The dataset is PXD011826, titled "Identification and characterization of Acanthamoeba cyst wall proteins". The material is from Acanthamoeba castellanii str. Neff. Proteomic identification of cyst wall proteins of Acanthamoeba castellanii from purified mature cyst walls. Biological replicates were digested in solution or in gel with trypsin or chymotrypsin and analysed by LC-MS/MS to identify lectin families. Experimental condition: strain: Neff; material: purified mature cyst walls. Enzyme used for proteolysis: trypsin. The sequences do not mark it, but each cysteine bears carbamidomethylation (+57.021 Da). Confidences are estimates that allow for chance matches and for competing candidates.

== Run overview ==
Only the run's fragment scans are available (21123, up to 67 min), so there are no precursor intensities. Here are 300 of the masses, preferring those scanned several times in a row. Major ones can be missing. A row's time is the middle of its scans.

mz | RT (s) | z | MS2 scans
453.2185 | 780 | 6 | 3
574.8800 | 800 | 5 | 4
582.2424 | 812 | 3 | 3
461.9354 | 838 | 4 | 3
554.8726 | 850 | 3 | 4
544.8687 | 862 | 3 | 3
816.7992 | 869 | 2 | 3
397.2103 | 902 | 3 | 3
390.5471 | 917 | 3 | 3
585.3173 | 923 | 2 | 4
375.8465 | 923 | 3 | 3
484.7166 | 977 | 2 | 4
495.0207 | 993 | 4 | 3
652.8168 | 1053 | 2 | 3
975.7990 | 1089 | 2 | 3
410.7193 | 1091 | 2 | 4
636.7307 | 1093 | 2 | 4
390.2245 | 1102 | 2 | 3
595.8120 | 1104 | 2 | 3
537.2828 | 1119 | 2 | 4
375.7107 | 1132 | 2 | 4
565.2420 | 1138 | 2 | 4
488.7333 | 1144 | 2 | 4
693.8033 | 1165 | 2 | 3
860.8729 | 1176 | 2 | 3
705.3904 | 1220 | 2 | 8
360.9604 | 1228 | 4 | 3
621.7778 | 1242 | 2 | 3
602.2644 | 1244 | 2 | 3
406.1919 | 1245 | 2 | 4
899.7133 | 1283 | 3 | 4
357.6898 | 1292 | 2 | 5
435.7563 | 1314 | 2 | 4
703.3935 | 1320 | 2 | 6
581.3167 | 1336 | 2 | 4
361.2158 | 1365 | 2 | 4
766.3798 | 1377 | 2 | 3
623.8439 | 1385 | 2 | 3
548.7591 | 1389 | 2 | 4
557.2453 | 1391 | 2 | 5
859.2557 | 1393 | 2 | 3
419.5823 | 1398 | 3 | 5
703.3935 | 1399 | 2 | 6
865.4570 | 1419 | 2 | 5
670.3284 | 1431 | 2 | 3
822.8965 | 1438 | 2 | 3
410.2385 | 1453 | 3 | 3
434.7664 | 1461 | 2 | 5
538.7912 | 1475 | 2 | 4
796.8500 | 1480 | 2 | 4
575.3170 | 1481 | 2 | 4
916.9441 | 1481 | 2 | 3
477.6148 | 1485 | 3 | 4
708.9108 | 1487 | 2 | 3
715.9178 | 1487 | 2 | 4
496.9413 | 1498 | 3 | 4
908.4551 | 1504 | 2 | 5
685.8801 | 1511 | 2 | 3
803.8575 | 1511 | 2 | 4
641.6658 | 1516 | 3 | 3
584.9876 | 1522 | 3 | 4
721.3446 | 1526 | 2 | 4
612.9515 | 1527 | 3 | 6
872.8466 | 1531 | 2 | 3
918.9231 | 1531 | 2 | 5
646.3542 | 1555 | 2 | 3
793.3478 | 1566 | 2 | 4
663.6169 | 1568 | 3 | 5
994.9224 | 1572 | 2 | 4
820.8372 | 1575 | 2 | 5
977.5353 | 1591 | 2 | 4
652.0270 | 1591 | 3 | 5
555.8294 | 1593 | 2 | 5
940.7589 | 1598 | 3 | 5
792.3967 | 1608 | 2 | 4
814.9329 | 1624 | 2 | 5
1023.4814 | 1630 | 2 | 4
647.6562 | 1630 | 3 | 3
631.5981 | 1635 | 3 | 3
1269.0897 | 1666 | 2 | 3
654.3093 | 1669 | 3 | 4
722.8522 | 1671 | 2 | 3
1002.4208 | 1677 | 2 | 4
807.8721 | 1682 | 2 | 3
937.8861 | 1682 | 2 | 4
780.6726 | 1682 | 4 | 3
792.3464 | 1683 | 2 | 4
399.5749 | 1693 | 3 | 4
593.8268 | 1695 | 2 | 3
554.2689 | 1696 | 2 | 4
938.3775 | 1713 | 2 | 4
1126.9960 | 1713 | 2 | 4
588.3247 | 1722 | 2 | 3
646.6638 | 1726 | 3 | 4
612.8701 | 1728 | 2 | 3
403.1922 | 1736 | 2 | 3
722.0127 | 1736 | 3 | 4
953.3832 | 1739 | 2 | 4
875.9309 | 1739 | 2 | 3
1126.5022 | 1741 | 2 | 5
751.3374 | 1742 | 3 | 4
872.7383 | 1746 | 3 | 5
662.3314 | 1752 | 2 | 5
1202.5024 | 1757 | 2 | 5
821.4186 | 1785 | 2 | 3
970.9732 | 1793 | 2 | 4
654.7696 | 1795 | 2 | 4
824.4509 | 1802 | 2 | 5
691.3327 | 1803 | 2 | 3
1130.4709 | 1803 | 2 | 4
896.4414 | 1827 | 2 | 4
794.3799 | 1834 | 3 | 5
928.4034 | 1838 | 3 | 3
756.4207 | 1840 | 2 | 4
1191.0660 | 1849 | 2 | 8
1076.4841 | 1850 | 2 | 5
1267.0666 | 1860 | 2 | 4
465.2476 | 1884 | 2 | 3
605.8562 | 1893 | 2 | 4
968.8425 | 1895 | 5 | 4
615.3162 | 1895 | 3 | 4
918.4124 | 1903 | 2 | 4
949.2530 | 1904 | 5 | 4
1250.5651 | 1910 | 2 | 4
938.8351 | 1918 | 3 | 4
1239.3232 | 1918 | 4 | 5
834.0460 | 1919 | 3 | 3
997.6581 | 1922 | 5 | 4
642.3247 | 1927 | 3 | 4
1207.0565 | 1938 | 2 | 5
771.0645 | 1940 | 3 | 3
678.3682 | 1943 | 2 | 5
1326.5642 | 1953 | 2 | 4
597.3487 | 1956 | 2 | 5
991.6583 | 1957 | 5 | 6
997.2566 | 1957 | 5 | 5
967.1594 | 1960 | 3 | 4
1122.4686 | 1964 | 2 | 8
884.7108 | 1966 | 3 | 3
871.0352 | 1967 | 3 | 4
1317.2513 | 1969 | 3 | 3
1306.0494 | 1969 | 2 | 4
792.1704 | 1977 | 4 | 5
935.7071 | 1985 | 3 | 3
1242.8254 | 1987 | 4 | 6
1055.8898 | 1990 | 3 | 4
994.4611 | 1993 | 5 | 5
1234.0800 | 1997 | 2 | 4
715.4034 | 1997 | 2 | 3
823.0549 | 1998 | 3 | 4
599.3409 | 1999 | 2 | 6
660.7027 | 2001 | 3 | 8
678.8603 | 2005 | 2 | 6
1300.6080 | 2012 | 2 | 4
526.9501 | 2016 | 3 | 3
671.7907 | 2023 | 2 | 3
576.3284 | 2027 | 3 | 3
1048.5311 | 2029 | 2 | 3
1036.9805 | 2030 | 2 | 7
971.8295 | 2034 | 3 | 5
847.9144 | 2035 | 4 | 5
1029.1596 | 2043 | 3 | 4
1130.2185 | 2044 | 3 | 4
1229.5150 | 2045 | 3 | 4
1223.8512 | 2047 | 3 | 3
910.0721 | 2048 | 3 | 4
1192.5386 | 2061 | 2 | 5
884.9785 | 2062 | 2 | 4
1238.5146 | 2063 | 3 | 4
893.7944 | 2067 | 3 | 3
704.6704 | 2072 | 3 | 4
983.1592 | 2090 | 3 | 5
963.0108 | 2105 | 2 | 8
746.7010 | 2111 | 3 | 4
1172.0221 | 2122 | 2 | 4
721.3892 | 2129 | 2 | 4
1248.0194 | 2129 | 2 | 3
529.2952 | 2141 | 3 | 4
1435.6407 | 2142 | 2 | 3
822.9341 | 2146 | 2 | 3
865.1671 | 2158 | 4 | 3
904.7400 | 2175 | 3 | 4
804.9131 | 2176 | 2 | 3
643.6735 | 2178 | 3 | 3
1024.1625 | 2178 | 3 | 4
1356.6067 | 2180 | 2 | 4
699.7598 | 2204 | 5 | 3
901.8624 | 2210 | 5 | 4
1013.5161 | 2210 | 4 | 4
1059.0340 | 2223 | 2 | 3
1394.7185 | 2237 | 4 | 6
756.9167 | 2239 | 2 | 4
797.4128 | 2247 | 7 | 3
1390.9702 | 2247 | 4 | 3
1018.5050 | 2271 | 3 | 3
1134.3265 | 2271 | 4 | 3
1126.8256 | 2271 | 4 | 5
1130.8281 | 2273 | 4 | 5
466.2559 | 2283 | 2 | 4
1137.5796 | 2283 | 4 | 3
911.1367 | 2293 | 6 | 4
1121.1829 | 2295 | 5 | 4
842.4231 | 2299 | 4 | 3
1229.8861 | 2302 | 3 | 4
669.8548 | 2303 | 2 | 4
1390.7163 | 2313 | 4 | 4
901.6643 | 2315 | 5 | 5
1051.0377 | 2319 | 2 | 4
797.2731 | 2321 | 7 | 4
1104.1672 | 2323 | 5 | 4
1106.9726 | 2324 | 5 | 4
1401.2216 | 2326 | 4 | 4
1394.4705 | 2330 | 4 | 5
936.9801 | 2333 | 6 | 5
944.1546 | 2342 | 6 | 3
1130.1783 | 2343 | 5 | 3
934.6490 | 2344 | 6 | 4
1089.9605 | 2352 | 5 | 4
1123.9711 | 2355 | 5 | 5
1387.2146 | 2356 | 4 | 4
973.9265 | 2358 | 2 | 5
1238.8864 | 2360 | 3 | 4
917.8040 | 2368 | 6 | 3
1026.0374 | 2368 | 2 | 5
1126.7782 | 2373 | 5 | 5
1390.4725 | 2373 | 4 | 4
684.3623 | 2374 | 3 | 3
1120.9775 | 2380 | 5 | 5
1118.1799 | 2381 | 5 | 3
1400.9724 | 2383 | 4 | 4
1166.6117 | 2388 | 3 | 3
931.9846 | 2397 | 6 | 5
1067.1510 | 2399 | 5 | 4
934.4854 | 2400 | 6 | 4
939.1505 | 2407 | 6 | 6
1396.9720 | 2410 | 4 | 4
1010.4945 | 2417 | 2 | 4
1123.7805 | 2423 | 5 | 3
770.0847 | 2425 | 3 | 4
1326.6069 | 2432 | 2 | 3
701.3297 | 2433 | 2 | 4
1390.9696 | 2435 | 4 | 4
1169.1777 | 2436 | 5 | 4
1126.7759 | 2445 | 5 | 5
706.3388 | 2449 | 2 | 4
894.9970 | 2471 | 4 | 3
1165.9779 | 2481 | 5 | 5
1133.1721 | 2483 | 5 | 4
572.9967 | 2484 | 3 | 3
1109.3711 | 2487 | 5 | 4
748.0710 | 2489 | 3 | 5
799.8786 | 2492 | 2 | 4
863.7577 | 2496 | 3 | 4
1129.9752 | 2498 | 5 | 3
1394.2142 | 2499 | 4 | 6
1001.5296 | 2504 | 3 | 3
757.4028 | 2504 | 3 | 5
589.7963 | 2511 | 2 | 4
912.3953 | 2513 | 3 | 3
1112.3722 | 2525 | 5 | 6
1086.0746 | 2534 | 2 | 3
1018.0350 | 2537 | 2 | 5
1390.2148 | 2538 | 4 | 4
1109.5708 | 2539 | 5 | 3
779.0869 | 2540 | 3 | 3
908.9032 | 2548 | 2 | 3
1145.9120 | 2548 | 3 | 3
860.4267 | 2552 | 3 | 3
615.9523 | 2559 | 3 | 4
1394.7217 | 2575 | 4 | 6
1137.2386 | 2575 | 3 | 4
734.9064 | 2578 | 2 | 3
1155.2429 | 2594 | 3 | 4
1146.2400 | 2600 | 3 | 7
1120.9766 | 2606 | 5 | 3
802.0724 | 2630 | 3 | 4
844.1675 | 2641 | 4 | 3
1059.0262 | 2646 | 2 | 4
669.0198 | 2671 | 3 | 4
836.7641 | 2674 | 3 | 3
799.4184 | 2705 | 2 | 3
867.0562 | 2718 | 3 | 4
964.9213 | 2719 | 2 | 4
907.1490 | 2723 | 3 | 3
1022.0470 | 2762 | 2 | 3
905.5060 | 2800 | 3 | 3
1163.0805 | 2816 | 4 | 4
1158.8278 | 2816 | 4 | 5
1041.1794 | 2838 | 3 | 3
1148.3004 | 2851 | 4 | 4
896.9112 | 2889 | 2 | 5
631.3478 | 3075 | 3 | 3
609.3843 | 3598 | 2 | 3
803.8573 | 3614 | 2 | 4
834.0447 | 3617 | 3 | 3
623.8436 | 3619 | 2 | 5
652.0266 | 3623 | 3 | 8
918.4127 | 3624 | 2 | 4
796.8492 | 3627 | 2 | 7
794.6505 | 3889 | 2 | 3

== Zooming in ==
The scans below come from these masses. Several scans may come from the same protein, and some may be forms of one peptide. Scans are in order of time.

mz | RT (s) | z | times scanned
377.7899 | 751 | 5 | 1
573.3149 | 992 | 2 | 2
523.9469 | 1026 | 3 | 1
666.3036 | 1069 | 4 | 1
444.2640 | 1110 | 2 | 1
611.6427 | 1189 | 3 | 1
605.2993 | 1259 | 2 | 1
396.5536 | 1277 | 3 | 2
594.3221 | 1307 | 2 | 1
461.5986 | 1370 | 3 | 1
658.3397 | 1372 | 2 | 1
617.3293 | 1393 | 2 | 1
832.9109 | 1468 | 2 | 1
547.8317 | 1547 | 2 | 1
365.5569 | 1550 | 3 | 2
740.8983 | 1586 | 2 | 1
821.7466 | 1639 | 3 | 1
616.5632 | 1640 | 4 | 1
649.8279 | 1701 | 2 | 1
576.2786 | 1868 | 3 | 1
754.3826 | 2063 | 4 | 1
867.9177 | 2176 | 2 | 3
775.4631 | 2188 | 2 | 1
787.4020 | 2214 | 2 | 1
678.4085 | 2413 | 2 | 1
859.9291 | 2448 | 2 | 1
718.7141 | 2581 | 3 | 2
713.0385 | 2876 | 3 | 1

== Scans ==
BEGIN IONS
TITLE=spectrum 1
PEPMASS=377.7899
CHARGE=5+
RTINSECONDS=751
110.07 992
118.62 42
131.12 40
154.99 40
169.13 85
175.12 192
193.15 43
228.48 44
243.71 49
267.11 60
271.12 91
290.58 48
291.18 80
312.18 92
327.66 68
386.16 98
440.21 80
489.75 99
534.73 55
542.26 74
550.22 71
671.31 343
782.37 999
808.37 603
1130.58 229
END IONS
Fragment ions: y1 +R (175.12), y2 +H (312.18), y4 +TE (542.26), y5 +E (671.31), y6 +H (808.37), b2 +HE (267.11), b4++ +HH (271.12), b5++ +I (327.66), b6 +Q (782.37), b7++ +P (440.21), b8++ +V (489.75), b3-H2O (386.16), immonium H (110.07)
Peptide: HEHHIQPVVHETEHR
Reliability: confident
From: Uncharacterized protein (ACA1_374450, L8GH99)

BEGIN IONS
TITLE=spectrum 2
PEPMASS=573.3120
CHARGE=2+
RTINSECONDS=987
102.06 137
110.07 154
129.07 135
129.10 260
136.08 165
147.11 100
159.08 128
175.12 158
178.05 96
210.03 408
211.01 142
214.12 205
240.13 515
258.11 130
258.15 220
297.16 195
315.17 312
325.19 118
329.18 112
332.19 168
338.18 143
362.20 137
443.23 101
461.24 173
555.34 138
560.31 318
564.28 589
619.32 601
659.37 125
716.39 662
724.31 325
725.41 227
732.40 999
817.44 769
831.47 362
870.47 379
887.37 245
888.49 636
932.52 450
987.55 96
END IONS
Fragment ions: y1 +K (147.11), y3 +QG (332.19), y4 +E (461.24), y5 +V (560.31), y6 +V (659.37), y7 +G (716.39), y8 +T (817.44), y10 +VA (987.55), b2 +GT (159.08), b3 +V (258.15), b4 +A (329.18), y1-H2O (129.10), y3-NH3 (315.17), y4-H2O (443.23), y9-H2O (870.47), b3-H2O (240.13), internal-EQ (258.11), immonium E (102.06)
Peptide: GTVATGVVEQGK
Reliability: confident
From: Translation elongation factor Tu, putative (ACA1_051850, L8GPT9)
Probably mixed in: VNTVISQTQR, charge 2, m/z 573.32; its peaks: y1 (175.12), b2 (214.12), y5 (619.32), y6 (732.40), y7 (831.47), y8 (932.52)

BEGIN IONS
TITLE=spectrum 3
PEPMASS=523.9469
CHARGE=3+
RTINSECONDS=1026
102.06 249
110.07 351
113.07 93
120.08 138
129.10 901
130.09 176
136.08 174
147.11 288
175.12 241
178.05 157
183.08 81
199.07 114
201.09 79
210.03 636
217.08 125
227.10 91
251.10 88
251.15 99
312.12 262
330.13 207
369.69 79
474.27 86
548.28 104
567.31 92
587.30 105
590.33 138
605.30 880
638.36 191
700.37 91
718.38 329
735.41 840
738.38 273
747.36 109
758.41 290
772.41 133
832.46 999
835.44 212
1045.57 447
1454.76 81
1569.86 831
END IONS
Fragment ions: y1 +K (147.11), y5 (567.31), y6 +A (638.36), y7 +P (735.41), y8 +P (832.46), b6 (738.38), b6++ (369.69), y1-H2O (129.10), y1-NH3 (130.09), y7-NH3 (718.38), y11-H2O++ (587.30), immonium E (102.06), immonium H (110.07), immonium F (120.08)
Peptide: KLHETEPPATFATK
Reliability: probable
From: Eukaryotic translation initiation factor 3 subunit E (ACA1_369870, L8GYA3)

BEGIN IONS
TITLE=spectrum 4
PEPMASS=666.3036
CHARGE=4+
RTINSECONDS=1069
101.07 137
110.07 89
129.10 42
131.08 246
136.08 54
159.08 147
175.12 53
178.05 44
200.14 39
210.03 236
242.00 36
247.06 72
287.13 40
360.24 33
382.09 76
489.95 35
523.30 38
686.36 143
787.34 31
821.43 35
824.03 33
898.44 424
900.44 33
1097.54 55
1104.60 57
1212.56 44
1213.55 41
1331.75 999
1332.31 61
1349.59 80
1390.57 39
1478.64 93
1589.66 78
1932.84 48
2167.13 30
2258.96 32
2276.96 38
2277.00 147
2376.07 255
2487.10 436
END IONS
Fragment ions: y1 +R (175.12), y3 +GK (360.24), y4 +Y (523.30), y5 +Y (686.36), y7 +PD (898.44), y9 +AQ (1097.54), y10 +D (1212.56), y16 (1932.84), y19 +NTE (2277.00), y20 +V (2376.07), b2 +SA (159.08), b3 +Q (287.13), b21+++ (787.34), y19-H2O (2258.96), y21-NH3 (2487.10), a2 (131.08), immonium Q (101.07), immonium H (110.07), immonium Y (136.08)
Peptide: SAQVNTEHTDMVHDAQPDYYGKR
Reliability: confident
From: SEC13, putative (ACA1_182980, L8H752)

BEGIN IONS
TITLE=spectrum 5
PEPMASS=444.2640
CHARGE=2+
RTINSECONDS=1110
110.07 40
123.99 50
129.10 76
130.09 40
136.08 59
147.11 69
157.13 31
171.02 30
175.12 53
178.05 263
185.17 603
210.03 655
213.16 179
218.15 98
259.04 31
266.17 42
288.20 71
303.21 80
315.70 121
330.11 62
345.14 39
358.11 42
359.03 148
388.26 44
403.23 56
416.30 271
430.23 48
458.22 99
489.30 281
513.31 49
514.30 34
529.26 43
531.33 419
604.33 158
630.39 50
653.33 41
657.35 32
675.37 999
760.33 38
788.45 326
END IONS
Fragment ions: y1 +K (147.11), y2 +A (218.15), y4 +GL (388.26), y5 +T (489.30), y6 +D (604.33), y7 +A (675.37), y8 +L (788.45), b2 +VL (213.16), y1-H2O (129.10), y1-NH3 (130.09), y7-H2O (657.35), a2 (185.17), internal-ADTG (345.14)
Peptide: VLADTGLAK
Reliability: confident
From: Translation elongation factor Tu, putative (ACA1_051850, L8GPT9)

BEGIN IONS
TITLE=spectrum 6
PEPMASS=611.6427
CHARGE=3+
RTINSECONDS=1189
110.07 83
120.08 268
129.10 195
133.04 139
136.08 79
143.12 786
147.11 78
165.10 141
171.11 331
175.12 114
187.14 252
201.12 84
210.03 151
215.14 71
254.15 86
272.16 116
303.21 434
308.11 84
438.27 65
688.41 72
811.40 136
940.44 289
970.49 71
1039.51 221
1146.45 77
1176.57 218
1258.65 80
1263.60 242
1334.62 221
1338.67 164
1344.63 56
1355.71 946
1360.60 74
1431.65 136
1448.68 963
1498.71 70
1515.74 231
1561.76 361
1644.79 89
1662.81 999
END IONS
Fragment ions: y1 +R (175.12), y2 +K (303.21), y6 (811.40), y7 +E (940.44), y8 +V (1039.51), y9 +H (1176.57), y10 +S (1263.60), y12 +NA (1448.68), y13 +I (1561.76), y14 +T (1662.81), b2 +GI (171.11), b3 +T (272.16), y12-NH3 (1431.65), y14-H2O (1644.79), b3-H2O (254.15), a2 (143.12), internal-IT-CO (187.14), internal-IT (215.14), immonium H (110.07), immonium Y (136.08)
Peptide: GITINASHVEYETDKR
Reliability: confident
From: Translation elongation factor Tu, putative (ACA1_051850, L8GPT9)

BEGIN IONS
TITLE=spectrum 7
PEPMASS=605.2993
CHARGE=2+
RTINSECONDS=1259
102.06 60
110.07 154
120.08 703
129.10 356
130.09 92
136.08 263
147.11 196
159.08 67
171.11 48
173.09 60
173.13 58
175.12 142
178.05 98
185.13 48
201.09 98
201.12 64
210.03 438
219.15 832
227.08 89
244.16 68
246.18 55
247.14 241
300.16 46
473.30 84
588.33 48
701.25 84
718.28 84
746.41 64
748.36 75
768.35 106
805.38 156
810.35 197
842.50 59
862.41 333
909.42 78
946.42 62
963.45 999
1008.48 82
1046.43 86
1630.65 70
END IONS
Fragment ions: y1 +K (147.11), y2 +V (246.18), y4 +NL (473.30), y5 +D (588.33), y6 +C (748.36), y7 +G (805.38), y8 +G (862.41), y9 +T (963.45), b2 +FV (247.14), y1-H2O (129.10), y1-NH3 (130.09), a2 (219.15), internal-TG (159.08), internal-VT-CO (173.13), internal-VT (201.12), immonium F (120.08)
Peptide: FVTGGCDNLVK
Reliability: confident
From: SEC13, putative (ACA1_182980, L8H752)

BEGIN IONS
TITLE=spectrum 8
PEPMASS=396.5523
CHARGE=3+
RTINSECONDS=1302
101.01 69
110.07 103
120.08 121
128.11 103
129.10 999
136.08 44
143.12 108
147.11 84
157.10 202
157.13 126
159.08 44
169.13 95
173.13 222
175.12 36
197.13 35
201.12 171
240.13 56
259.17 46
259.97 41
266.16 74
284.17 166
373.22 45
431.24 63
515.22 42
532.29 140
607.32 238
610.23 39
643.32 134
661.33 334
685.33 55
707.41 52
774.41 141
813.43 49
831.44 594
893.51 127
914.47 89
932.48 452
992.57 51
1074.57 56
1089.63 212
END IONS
Fragment ions: y1 +K (147.11), y2 +H (284.17), y3 +F (431.24), y4 +T (532.29), y5 +E (661.33), y6 +I (774.41), y7 +G (831.44), y8 +T (932.48), b2 +GV (157.10), y2-H2O (266.16), y5-H2O (643.32), y7-H2O (813.43), y8-H2O (914.47), a2 (129.10), internal-TG (159.08), internal-VT-CO (173.13), internal-VT (201.12), internal-ETFH (515.22), immonium H (110.07), immonium F (120.08)
Peptide: GVVTGIETFHK
Reliability: confident
From: Translation elongation factor Tu, putative (ACA1_051850, L8GPT9)

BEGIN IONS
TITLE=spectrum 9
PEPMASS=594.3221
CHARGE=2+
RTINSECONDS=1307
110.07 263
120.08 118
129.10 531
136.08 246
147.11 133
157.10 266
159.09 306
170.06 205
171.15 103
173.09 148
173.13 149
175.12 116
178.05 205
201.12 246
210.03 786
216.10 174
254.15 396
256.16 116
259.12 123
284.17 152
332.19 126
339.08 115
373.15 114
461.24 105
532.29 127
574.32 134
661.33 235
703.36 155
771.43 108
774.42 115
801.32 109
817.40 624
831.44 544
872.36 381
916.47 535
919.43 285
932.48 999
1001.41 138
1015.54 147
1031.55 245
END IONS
The same neutral mass as scan 8, in a different charge state and at about the same time. Shared peaks include scan 8's b2, y1, y2, y4, y5, y6, y7 and y8.
Fragment ions: y1 +K (147.11), y2 +H (284.17), y4 +TF (532.29), y5 +E (661.33), y6 +I (774.42), y7 +G (831.44), y8 +T (932.48), y9 +V (1031.55), b2 +GV (157.10), b3 +V (256.16), a2 (129.10), immonium H (110.07), immonium F (120.08)
Peptide: GVVTGIETFHK
Reliability: confident
From: Translation elongation factor Tu, putative (ACA1_051850, L8GPT9)

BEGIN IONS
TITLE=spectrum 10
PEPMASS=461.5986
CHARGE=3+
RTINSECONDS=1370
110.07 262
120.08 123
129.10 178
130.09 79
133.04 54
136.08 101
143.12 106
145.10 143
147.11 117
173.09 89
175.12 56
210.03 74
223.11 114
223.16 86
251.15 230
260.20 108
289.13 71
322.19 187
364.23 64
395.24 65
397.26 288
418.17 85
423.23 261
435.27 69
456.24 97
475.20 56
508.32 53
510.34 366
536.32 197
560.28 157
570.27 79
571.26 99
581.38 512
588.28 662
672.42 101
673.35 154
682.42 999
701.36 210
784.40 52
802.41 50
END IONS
Fragment ions: y1 +K (147.11), y2 +I (260.20), y3 +H (397.26), y4 +I (510.34), y5 +A (581.38), y6 +T (682.42), b2 +CK (289.13), b3 +E (418.17), b5 +LG (588.28), b6 +I (701.36), b7 +T (802.41), y1-H2O (129.10), y1-NH3 (130.09), b5-H2O (570.27), b5-NH3 (571.26), b7-H2O (784.40), a1 (133.04), a5 (560.28), internal-TA-CO (145.10), internal-TA (173.09), internal-IH-CO (223.16), internal-IH (251.15), internal-AIH (322.19), internal-IHI (364.23), internal-TAIH (423.23), internal-AIHI (435.27), immonium H (110.07)
Peptide: CKELGITAIHIK
Reliability: confident
From: Small ribosomal subunit protein uS11 (ACA1_291360, L8HKY5)

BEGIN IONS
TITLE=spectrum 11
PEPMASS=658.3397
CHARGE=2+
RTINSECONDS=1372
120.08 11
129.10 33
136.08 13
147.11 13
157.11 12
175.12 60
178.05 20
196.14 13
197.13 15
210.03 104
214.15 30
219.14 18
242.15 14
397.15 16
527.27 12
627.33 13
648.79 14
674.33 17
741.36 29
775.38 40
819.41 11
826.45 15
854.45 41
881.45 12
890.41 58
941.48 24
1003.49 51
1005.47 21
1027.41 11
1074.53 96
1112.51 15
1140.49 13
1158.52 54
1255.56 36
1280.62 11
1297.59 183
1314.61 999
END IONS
Fragment ions: y1 +R (175.12), y4 +SQH (527.27), y5 +F (674.33), y6 +T (775.38), y7 +D (890.41), y8 +L (1003.49), y9 +A (1074.53), b2 +QI (242.15), y1-H2O (157.11), a2 (214.15), immonium F (120.08)
Peptide: QIALDTFSQHR
Reliability: confident
From: Leukotriene A4 hydrolase/aminopeptidase (ACA1_040470, L8H0K2)

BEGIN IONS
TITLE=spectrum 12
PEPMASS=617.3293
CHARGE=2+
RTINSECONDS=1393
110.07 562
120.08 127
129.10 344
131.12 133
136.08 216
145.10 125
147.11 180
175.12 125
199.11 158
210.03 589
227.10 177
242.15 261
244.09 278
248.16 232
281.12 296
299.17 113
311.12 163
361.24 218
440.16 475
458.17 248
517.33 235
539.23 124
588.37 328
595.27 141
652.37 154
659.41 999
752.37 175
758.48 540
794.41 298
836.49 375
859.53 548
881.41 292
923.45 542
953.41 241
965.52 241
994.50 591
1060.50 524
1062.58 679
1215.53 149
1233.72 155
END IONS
Fragment ions: y1 +K (147.11), y2 +T (248.16), y3 +I (361.24), y5 +GV (517.33), y6 +A (588.37), y7 +A (659.41), y8 +V (758.48), y9 +T (859.53), b3 +EGG (244.09), y1-H2O (129.10), b5-H2O (458.17), internal-VAA (242.15), internal-VAAG (299.17)
Peptide: EGGMTVAAGVITK
Reliability: confident
From: Translation elongation factor Tu, putative (ACA1_051850, L8GPT9)

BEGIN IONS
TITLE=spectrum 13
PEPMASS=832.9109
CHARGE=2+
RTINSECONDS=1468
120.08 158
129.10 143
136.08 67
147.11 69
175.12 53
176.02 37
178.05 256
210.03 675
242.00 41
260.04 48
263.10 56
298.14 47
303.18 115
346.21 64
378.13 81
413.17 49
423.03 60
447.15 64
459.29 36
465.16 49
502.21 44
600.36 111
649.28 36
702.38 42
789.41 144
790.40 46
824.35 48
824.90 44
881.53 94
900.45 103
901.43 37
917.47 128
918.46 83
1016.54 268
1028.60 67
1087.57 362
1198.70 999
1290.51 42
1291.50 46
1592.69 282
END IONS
Fragment ions: y1 +K (147.11), y3 +AQ (346.21), y4 +L (459.29), y6 +NE (702.38), y7 +S (789.41), y8 +Q (917.47), y9 +V (1016.54), y10 +A (1087.57), b2 +FD (263.10), b3 +D (378.13), b4 +S (465.16), b6 +LA (649.28), y1-H2O (129.10), y8-NH3 (900.45), b4-H2O (447.15), immonium F (120.08)
Peptide: FDDSLAVQSNELAQK
Reliability: confident
From: Leukotriene A4 hydrolase/aminopeptidase (ACA1_040470, L8H0K2)

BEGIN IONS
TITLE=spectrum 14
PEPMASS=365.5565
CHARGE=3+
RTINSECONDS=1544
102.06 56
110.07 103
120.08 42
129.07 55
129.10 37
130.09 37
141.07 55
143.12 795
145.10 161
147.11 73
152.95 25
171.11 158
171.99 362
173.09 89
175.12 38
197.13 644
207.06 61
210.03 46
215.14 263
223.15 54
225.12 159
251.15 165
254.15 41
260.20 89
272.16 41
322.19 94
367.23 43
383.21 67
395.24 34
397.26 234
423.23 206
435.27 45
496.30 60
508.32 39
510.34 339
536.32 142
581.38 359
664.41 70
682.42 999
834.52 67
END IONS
Against scan 10, the neutral mass is about 288.13 Da lighter. Shared peaks include that scan's y1, y2, y3, y4, y5 and y6.
Fragment ions: y1 +K (147.11), y2 +I (260.20), y3 +H (397.26), y4 +I (510.34), y5 +A (581.38), y6 +T (682.42), y1-H2O (129.10), y1-NH3 (130.09), y6-H2O (664.41), y8-H2O (834.52), b2-H2O (225.12), a1 (102.06), a2 (215.14), a3 (272.16), internal-LG-CO (143.12), internal-TA-CO (145.10), internal-LG (171.11), internal-TA (173.09), internal-IH-CO (223.15), internal-IH (251.15), internal-AIH (322.19), internal-TAIH (423.23), internal-AIHI (435.27), immonium H (110.07)
Peptide: ELGITAIHIK
Reliability: confident
From: Small ribosomal subunit protein uS11 (ACA1_291360, L8HKY5)

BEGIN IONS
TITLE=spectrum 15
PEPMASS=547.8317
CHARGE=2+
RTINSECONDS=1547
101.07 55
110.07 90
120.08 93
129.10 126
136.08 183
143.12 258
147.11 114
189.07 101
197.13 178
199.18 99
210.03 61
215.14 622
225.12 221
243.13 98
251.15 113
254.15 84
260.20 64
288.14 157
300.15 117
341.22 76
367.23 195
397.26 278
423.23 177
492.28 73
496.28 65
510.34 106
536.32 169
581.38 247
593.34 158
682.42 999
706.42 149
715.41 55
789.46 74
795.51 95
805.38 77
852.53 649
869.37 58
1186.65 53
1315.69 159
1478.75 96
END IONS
Same neutral mass as scan 14, in a different charge state and at about the same time. The peaks in common include that scan's y1, y2, y3, y4, y5 and y6.
Fragment ions: y1 +K (147.11), y2 +I (260.20), y3 +H (397.26), y4 +I (510.34), y5 +A (581.38), y6 +T (682.42), y7 +I (795.51), y8 +G (852.53), b2 +EL (243.13), b3 +G (300.15), y1-H2O (129.10), b2-H2O (225.12), b5-H2O (496.28), a2 (215.14), internal-IH (251.15), internal-TAIH (423.23), immonium H (110.07)
Peptide: ELGITAIHIK
Reliability: confident
From: Small ribosomal subunit protein uS11 (ACA1_291360, L8HKY5)

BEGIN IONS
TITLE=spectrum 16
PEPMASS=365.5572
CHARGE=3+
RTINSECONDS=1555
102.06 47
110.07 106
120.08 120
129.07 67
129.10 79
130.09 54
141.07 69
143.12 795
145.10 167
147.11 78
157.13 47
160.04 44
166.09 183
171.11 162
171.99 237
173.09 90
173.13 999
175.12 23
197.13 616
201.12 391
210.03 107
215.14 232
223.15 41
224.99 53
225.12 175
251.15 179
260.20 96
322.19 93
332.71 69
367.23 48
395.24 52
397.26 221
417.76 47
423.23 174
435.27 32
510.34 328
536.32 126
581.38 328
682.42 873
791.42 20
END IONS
Same neutral mass as scan 15, at another charge and at about the same time. The peaks in common include scan 15's y1, y2, y3, y4, y5 and y6.
Fragment ions: y1 +K (147.11), y2 +I (260.20), y3 +H (397.26), y4 +I (510.34), y5 +A (581.38), y6 +T (682.42), y1-H2O (129.10), y1-NH3 (130.09), y6-H2O++ (332.71), y8-H2O++ (417.76), b2-H2O (225.12), a1 (102.06), a2 (215.14), internal-AIH (322.19), internal-TAIH (423.23), internal-AIHI (435.27), immonium H (110.07)
Peptide: ELGITAIHIK
Reliability: confident
From: Small ribosomal subunit protein uS11 (ACA1_291360, L8HKY5)

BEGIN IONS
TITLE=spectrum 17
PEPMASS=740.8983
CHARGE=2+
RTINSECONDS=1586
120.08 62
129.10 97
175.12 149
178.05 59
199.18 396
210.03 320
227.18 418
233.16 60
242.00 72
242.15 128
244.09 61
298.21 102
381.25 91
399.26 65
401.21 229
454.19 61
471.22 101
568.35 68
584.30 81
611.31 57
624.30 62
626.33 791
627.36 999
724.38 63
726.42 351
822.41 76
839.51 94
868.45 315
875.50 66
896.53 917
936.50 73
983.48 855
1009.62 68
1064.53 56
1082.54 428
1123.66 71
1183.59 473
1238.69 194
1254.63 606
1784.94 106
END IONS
Fragment ions: y1 +R (175.12), y3 +PE (401.21), y5 +PQ (626.33), y7 +EL (868.45), y8 +D (983.48), y9 +V (1082.54), y10 +T (1183.59), y11 +A (1254.63), b2 +LL (227.18), b3 +A (298.21), b4 +T (399.26), y9-H2O (1064.53), b4-H2O (381.25), b7-H2O (724.38), a2 (199.18)
Peptide: LLATVDELPQPER
Reliability: probable
From: Translation elongation factor Tu, putative (ACA1_051850, L8GPT9)

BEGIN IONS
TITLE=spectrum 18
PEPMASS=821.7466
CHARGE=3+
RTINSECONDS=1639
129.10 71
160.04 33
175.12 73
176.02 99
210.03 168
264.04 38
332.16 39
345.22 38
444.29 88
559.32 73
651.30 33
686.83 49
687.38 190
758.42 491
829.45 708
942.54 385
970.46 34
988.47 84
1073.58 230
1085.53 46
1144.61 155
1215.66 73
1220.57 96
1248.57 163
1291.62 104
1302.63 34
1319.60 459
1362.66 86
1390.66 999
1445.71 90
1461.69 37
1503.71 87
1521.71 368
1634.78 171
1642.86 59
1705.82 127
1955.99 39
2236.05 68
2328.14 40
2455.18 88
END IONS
Fragment ions: y1 +R (175.12), y3 +AV (345.22), y4 +V (444.29), y5 +D (559.32), y6 +Q (687.38), y7 +A (758.42), y8 +A (829.45), y9 +L (942.54), y10 +M (1073.58), y11 +A (1144.61), y12 +A (1215.66), y21 (2236.05), b9 (988.47), b10 +P (1085.53), b11 +Y (1248.57), b12 +A (1319.60), b13 +A (1390.66), b14 +M (1521.71), b15 +L (1634.78), b16 +A (1705.82), b9-H2O (970.46), b12-H2O++ (651.30), b13-H2O++ (686.83), b14-H2O (1503.71), a13 (1362.66), internal-PYA (332.16)
Peptide: VKADRDESSPYAAMLAAQDVAVR
Reliability: confident
From: Small ribosomal subunit protein uS11 (ACA1_291360, L8HKY5)

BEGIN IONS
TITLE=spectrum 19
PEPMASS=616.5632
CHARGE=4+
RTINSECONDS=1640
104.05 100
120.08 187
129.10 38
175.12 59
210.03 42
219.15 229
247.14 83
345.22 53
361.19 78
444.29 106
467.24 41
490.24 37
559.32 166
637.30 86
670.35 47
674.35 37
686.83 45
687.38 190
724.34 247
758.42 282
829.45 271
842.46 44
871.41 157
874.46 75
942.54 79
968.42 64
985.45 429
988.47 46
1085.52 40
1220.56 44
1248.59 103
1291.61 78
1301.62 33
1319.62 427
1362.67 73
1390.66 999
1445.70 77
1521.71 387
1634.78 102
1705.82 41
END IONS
Same neutral mass as scan 18, in a different charge state and at about the same time. Recurring here: that scan's y1, y3, y4, y5, y6, y7, y8 and y9.
Fragment ions: y1 +R (175.12), y3 +AV (345.22), y4 +V (444.29), y5 +D (559.32), y6 +Q (687.38), y7 +A (758.42), y8 +A (829.45), y9 +L (942.54), b9 (988.47), b10 +P (1085.52), b11 +Y (1248.59), b12 +A (1319.62), b13 +A (1390.66), b14 +M (1521.71), b15 +L (1634.78), b16 +A (1705.82), y6-NH3 (670.35), b12-H2O (1301.62), b13-H2O++ (686.83), a13 (1362.67), immonium M (104.05)
Peptide: VKADRDESSPYAAMLAAQDVAVR
Reliability: confident
From: Small ribosomal subunit protein uS11 (ACA1_291360, L8HKY5)

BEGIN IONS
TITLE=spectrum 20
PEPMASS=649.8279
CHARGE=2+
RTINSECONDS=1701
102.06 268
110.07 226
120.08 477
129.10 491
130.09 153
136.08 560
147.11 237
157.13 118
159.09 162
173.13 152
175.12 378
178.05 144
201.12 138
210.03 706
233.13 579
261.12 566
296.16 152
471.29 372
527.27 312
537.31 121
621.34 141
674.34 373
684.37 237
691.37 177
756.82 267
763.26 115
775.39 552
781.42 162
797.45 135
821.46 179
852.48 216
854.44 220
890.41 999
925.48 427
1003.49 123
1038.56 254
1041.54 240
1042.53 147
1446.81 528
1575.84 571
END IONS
Relative to scan 11, this peptide measures about 17.02 Da lighter. The peaks in common include that scan's y1, y4, y5, y6 and y7.
Fragment ions: y1 +R (175.12), y4 +SQH (527.27), y5 +F (674.34), y6 +T (775.39), y7 +D (890.41), b3 +[-17.0265]-QIA (296.16), immonium H (110.07), immonium F (120.08)
Peptide: [-17.0265]-QIALDTFSQHR
Reliability: confident
From: Leukotriene A4 hydrolase/aminopeptidase (ACA1_040470, L8H0K2)

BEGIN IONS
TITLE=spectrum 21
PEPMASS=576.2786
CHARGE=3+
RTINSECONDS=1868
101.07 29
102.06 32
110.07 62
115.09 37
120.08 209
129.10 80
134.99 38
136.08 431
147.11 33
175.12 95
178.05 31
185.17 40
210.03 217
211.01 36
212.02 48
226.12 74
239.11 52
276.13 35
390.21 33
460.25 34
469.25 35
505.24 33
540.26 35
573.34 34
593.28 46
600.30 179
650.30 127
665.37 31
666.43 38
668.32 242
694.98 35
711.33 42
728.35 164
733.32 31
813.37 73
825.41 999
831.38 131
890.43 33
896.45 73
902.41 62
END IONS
Fragment ions: y1 +R (175.12), y3 +FF (469.25), y4 +M (600.30), y5 +Q (728.35), y6 +P (825.41), y7 +A (896.45), b2 +HT (239.11), b5 +PFG (540.26), b7 +AG (668.32), b8 +Y (831.38), b9 +A (902.41), y5-NH3 (711.33), b6-H2O (593.28), b7-H2O (650.30), b8-H2O (813.37), internal-PQ (226.12), internal-FGA (276.13), immonium Q (101.07), immonium H (110.07), immonium F (120.08), immonium Y (136.08)
Peptide: HTPFGAGYAPQMFFR
Reliability: confident
From: Translation elongation factor Tu, putative (ACA1_051850, L8GPT9)

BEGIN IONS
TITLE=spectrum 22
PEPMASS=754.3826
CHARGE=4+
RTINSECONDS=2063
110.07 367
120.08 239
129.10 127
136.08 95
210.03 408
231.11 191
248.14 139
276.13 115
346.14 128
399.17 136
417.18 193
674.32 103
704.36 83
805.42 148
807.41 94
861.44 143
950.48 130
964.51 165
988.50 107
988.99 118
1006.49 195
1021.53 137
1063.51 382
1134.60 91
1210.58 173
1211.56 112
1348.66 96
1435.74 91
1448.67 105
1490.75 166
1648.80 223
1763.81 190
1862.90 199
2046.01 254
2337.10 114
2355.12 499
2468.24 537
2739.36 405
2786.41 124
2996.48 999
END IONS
Fragment ions: y8 (1006.49), y9 +G (1063.51), y10 +F (1210.58), y11++ +H (674.32), y12 +T (1448.67), y14 +SI (1648.80), y15 +D (1763.81), y16 +V (1862.90), y17++ +L (988.50), y21 (2355.12), y22 +L (2468.24), y25 +SAL (2739.36), b2 +QF (276.13), y1-H2O (129.10), y21-H2O (2337.10), b3-NH3 (346.14), b4-NH3 (417.18), b9-H2O (950.48), b10-H2O (1021.53), b11-H2O (1134.60), b14-H2O (1435.74), a2 (248.14), immonium H (110.07), immonium F (120.08)
Peptide: QFSALLGNHALVDSITHFGPQEQEFTK
Reliability: probable
From: Leukotriene A4 hydrolase/aminopeptidase (ACA1_040470, L8H0K2)

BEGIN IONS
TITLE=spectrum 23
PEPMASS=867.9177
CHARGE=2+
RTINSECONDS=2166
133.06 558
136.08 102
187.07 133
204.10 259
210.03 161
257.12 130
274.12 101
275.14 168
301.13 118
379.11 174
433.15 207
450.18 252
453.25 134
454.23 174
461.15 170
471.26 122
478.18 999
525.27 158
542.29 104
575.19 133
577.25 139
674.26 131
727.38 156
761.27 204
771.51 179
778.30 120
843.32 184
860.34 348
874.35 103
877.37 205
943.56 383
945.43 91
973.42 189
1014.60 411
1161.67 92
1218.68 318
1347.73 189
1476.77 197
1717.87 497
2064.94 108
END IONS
Fragment ions: y7 (771.51), y9 +GD (943.56), y10 +A (1014.60), y11 +F (1161.67), y12 +G (1218.68), y13 +E (1347.73), y14 +E (1476.77)
Peptide: [-17.0265]-QM[+15.9949]EEGFAGDSIGLLLR
Reliability: probable
From: Translation elongation factor Tu, putative (ACA1_051850, L8GPT9)

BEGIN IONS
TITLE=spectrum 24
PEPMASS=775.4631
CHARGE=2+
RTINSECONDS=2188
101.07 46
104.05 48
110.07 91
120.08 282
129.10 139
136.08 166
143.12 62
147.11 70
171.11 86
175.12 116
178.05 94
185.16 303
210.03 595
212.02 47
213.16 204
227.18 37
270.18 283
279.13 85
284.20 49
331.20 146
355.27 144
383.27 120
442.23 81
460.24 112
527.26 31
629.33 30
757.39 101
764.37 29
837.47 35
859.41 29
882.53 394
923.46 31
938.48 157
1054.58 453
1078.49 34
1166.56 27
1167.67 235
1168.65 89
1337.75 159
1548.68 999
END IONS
Fragment ions: y1 +K (147.11), y3 +PS (331.20), y4 +E (460.24), y8 (882.53), y10 +GD (1054.58), y11 +L (1167.67), y13 +GL (1337.75), b2 +LV (213.16), b3 +G (270.18), b4 +L (383.27), y1-H2O (129.10), y4-H2O (442.23), a2 (185.16), a4 (355.27), internal-GL-CO (143.12), internal-GL (171.11), internal-LL (227.18), internal-GLL (284.20)
Peptide: LVGLLGDPLLVEPSK
Reliability: confident
From: Glycylpeptide N-tetradecanoyltransferase (ACA1_370070, L8GYB0)

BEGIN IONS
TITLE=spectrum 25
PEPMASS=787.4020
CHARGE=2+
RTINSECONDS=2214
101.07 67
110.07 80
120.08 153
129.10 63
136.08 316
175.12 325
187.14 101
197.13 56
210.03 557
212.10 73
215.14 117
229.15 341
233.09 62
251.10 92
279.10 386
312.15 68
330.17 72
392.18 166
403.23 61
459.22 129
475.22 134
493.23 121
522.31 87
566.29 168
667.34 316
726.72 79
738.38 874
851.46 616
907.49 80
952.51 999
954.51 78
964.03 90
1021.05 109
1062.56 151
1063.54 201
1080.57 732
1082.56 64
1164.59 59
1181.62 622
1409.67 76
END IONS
Fragment ions: y1 +R (175.12), y3 +LD (403.23), y4 +Y (566.29), y5 +T (667.34), y6 +A (738.38), y7 +I (851.46), y8 +T (952.51), y9 +Q (1080.57), y10 +T (1181.62), b2 +YD (279.10), b3 +L (392.18), b4 +T (493.23), y9-H2O (1062.56), y9-NH3 (1063.54), y10-NH3 (1164.59), b4-H2O (475.22), a2 (251.10), internal-LT-CO (187.14), internal-LT-H2O (197.13), internal-LT (215.14), internal-DLT-H2O (312.15), internal-DLT (330.17), immonium Q (101.07), immonium Y (136.08)
Peptide: YDLTQTIATYLDR with an M+1 precursor
Reliability: confident
From: Eukaryotic translation initiation factor 3 subunit E (ACA1_369870, L8GYA3)

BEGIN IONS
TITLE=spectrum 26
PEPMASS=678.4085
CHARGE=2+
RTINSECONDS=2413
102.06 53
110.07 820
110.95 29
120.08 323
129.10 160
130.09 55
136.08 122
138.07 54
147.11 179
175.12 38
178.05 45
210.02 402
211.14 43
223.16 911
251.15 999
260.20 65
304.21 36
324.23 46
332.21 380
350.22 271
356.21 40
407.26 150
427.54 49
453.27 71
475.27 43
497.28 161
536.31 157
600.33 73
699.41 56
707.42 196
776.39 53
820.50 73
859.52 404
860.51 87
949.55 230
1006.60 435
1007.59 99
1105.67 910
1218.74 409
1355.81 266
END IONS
Fragment ions: y1 +K (147.11), y2 +L (260.20), y3 +F (407.26), y4 +E (536.31), y7 +PLI (859.52), y8 +F (1006.60), y9 +V (1105.67), y10 +L (1218.74), b2 +HL (251.15), b3 +V (350.22), b4 +F (497.28), b6 +PL (707.42), b7 +I (820.50), b8 +E (949.55), b8++ (475.27), y1-H2O (129.10), y1-NH3 (130.09), b3-H2O (332.21), a2 (223.16), precursor (1355.81), internal-PL (211.14), internal-PLI (324.23), internal-PLIE (453.27), internal-PLIEF (600.33), immonium E (102.06), immonium H (110.07), immonium F (120.08)
Peptide: HLVFPLIEFLK
Reliability: confident
From: Eukaryotic translation initiation factor 3 subunit E (ACA1_369870, L8GYA3)

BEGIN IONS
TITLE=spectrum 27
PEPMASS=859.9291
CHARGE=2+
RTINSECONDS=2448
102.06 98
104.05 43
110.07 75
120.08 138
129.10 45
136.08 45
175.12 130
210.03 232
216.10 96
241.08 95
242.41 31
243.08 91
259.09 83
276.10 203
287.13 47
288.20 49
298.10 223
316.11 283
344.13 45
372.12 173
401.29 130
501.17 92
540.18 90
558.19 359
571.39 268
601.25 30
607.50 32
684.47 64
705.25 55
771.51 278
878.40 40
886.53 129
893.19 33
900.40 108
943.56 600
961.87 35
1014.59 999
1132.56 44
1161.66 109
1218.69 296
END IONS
Compared with scan 23, the neutral mass is about 15.98 Da lighter. Recurring here: that scan's y7, y9, y10, y11 and y12.
Fragment ions: y1 +R (175.12), y2 +L (288.20), y3 +L (401.29), y5 +GL (571.39), y6 +I (684.47), y7 +S (771.51), y8 +D (886.53), y9 +G (943.56), y10 +A (1014.59), y11 +F (1161.66), y12 +G (1218.69), b2 +[-17.0265]-QM (243.08), b3 +E (372.12), b4 +E (501.17), b5 +G (558.19), b6 +F (705.25), b5-H2O (540.18), a3 (344.13), internal-EE-H2O (241.08), internal-EE (259.09), internal-EEG-H2O (298.10), internal-EEG (316.11), immonium E (102.06), immonium M (104.05), immonium F (120.08)
Peptide: [-17.0265]-QMEEGFAGDSIGLLLR
Reliability: confident
From: Translation elongation factor Tu, putative (ACA1_051850, L8GPT9)

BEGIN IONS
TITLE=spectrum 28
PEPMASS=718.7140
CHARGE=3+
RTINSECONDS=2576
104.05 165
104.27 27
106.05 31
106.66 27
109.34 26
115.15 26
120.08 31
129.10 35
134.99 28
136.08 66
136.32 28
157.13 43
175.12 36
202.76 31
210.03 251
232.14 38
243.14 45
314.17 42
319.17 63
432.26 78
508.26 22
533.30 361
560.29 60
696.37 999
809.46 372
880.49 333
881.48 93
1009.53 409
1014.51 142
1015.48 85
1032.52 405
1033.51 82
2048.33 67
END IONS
Fragment ions: y1 +R (175.12), y2 +G (232.14), y3 +S (319.17), y4 +I (432.26), y5 +T (533.30), y6 +Y (696.37), y7 +L (809.46), y8 +A (880.49), y9 +E (1009.53), b9 (1032.52), b9-H2O (1014.51), b9-NH3 (1015.48), internal-IE (243.14), internal-AIE (314.17), immonium M (104.05), immonium F (120.08), immonium Y (136.08)
Peptide: QTDKPFLMAIEALYTISGR
Reliability: confident
From: Translation elongation factor Tu, putative (ACA1_051850, L8GPT9)

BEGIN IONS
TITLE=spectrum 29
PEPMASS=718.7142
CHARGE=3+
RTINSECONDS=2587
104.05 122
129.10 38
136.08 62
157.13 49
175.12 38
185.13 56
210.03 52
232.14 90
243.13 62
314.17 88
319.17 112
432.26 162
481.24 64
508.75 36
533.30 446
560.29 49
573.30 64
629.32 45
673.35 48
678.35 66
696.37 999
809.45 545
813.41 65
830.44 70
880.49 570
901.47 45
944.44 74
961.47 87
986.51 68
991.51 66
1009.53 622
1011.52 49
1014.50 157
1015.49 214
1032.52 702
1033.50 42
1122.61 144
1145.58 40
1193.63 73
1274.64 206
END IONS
Same precursor as scan 28 and at about the same time. Shared peaks include that scan's y2, y3, y4, y5, y6, y7, y8 and y9.
Fragment ions: y1 +R (175.12), y2 +G (232.14), y3 +S (319.17), y4 +I (432.26), y5 +T (533.30), y6 +Y (696.37), y7 +L (809.45), y8 +A (880.49), y9 +E (1009.53), y10 +I (1122.61), b7 (830.44), b8 +M (961.47), b8++ (481.24), b9 +A (1032.52), b10++ +I (573.30), b11 +E (1274.64), y6-H2O (678.35), y9-H2O (991.51), b7-NH3 (813.41), b8-NH3 (944.44), b9-H2O (1014.50), b9-NH3 (1015.49), b11-NH3++ (629.32), internal-AI-CO (157.13), internal-AI (185.13), internal-IE (243.13), internal-AIE (314.17), internal-PFLMA (560.29), immonium M (104.05), immonium Y (136.08)
Peptide: QTDKPFLMAIEALYTISGR
Reliability: confident
From: Translation elongation factor Tu, putative (ACA1_051850, L8GPT9)

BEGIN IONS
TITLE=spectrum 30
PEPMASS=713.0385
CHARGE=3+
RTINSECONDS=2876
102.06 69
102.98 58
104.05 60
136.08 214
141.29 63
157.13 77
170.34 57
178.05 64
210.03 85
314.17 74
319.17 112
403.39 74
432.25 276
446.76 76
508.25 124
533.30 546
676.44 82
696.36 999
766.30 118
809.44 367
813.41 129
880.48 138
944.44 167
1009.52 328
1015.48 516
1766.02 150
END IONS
Relative to scan 28, this peptide measures about 17.03 Da lighter. The peaks in common include scan 28's y3, y4, y5, y6, y7, y8 and y9. Shifted by that mass: that scan's b9 to 1015.48.
Fragment ions: y3 +SGR (319.17), y4 +I (432.25), y5 +T (533.30), y6 +Y (696.36), y7 +L (809.44), y8 +A (880.48), y9 +E (1009.52), b7 (813.41), b8 +M (944.44), b9 +A (1015.48), b9++ (508.25), internal-AIE (314.17), immonium E (102.06), immonium M (104.05), immonium Y (136.08)
Peptide: [-17.0265]-QTDKPFLMAIEALYTISGR
Reliability: confident
From: Translation elongation factor Tu, putative (ACA1_051850, L8GPT9)

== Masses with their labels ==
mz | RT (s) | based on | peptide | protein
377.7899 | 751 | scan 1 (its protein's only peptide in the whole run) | HEHHIQPVVHETEHR | Uncharacterized protein (L8GH99) (rests on one peptide)
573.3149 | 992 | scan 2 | GTVATGVVEQGK | Translation elongation factor Tu, putative (L8GPT9)
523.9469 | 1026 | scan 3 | KLHETEPPATFATK | Eukaryotic translation initiation factor 3 subunit E (L8GYA3)
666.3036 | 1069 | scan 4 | SAQVNTEHTDMVHDAQPDYYGKR | SEC13, putative (L8H752)
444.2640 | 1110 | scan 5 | VLADTGLAK | Translation elongation factor Tu, putative (L8GPT9)
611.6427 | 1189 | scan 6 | GITINASHVEYETDKR | Translation elongation factor Tu, putative (L8GPT9)
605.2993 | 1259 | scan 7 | FVTGGCDNLVK | SEC13, putative (L8H752)
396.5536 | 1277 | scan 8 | GVVTGIETFHK | Translation elongation factor Tu, putative (L8GPT9)
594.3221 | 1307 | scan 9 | GVVTGIETFHK | Translation elongation factor Tu, putative (L8GPT9)
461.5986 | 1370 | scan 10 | CKELGITAIHIK | Small ribosomal subunit protein uS11 (L8HKY5)
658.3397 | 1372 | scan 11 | QIALDTFSQHR | Leukotriene A4 hydrolase/aminopeptidase (L8H0K2)
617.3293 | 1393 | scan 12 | EGGMTVAAGVITK | Translation elongation factor Tu, putative (L8GPT9)
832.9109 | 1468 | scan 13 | FDDSLAVQSNELAQK | Leukotriene A4 hydrolase/aminopeptidase (L8H0K2)
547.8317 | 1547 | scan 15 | ELGITAIHIK | Small ribosomal subunit protein uS11 (L8HKY5)
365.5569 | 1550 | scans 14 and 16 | ELGITAIHIK | Small ribosomal subunit protein uS11 (L8HKY5)
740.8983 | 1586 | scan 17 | LLATVDELPQPER | Translation elongation factor Tu, putative (L8GPT9)
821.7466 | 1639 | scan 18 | VKADRDESSPYAAMLAAQDVAVR | Small ribosomal subunit protein uS11 (L8HKY5)
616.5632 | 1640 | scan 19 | VKADRDESSPYAAMLAAQDVAVR | Small ribosomal subunit protein uS11 (L8HKY5)
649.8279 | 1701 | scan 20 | [-17.0265]-QIALDTFSQHR | Leukotriene A4 hydrolase/aminopeptidase (L8H0K2)
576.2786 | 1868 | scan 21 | HTPFGAGYAPQMFFR | Translation elongation factor Tu, putative (L8GPT9)
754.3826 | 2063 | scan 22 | QFSALLGNHALVDSITHFGPQEQEFTK | Leukotriene A4 hydrolase/aminopeptidase (L8H0K2)
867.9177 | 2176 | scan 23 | [-17.0265]-QM[+15.9949]EEGFAGDSIGLLLR | Translation elongation factor Tu, putative (L8GPT9)
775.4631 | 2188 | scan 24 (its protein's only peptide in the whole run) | LVGLLGDPLLVEPSK | Glycylpeptide N-tetradecanoyltransferase (L8GYB0) (rests on one peptide)
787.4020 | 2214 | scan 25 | YDLTQTIATYLDR with an M+1 precursor | Eukaryotic translation initiation factor 3 subunit E (L8GYA3)
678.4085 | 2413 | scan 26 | HLVFPLIEFLK | Eukaryotic translation initiation factor 3 subunit E (L8GYA3)
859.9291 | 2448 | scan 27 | [-17.0265]-QMEEGFAGDSIGLLLR | Translation elongation factor Tu, putative (L8GPT9)
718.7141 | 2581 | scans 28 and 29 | QTDKPFLMAIEALYTISGR | Translation elongation factor Tu, putative (L8GPT9)
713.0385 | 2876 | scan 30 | [-17.0265]-QTDKPFLMAIEALYTISGR | Translation elongation factor Tu, putative (L8GPT9)

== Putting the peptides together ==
- Scans 2, 5, 6, 8, 9, 12, 17, 21, 23, 27, 28, 29 and 30: 9 peptides of Translation elongation factor Tu, putative (ACA1_051850, L8GPT9). These scans cover residues 76-84, 101-116, 235-278, 299-325, 365-379 and 423-435 of its 449 residues.
- Scans 3, 25 and 26: 3 peptides of Eukaryotic translation initiation factor 3 subunit E (ACA1_369870, L8GYA3). These scans cover residues 4-27 and 70-83 of its 431 residues.
- Scans 4 and 7: 2 peptides of SEC13, putative (ACA1_182980, L8H752). These scans cover residues 4-26 and 182-192 of its 310 residues.
- Scans 10, 14, 15, 16, 18 and 19: 3 peptides of Small ribosomal subunit protein uS11 (ACA1_291360, L8HKY5). These scans cover residues 3-37 of its 77 residues.
- Scans 11, 13, 20 and 22: 3 peptides of Leukotriene A4 hydrolase/aminopeptidase (ACA1_040470, L8H0K2). These scans cover residues 321-347, 449-463 and 569-579 of its 598 residues.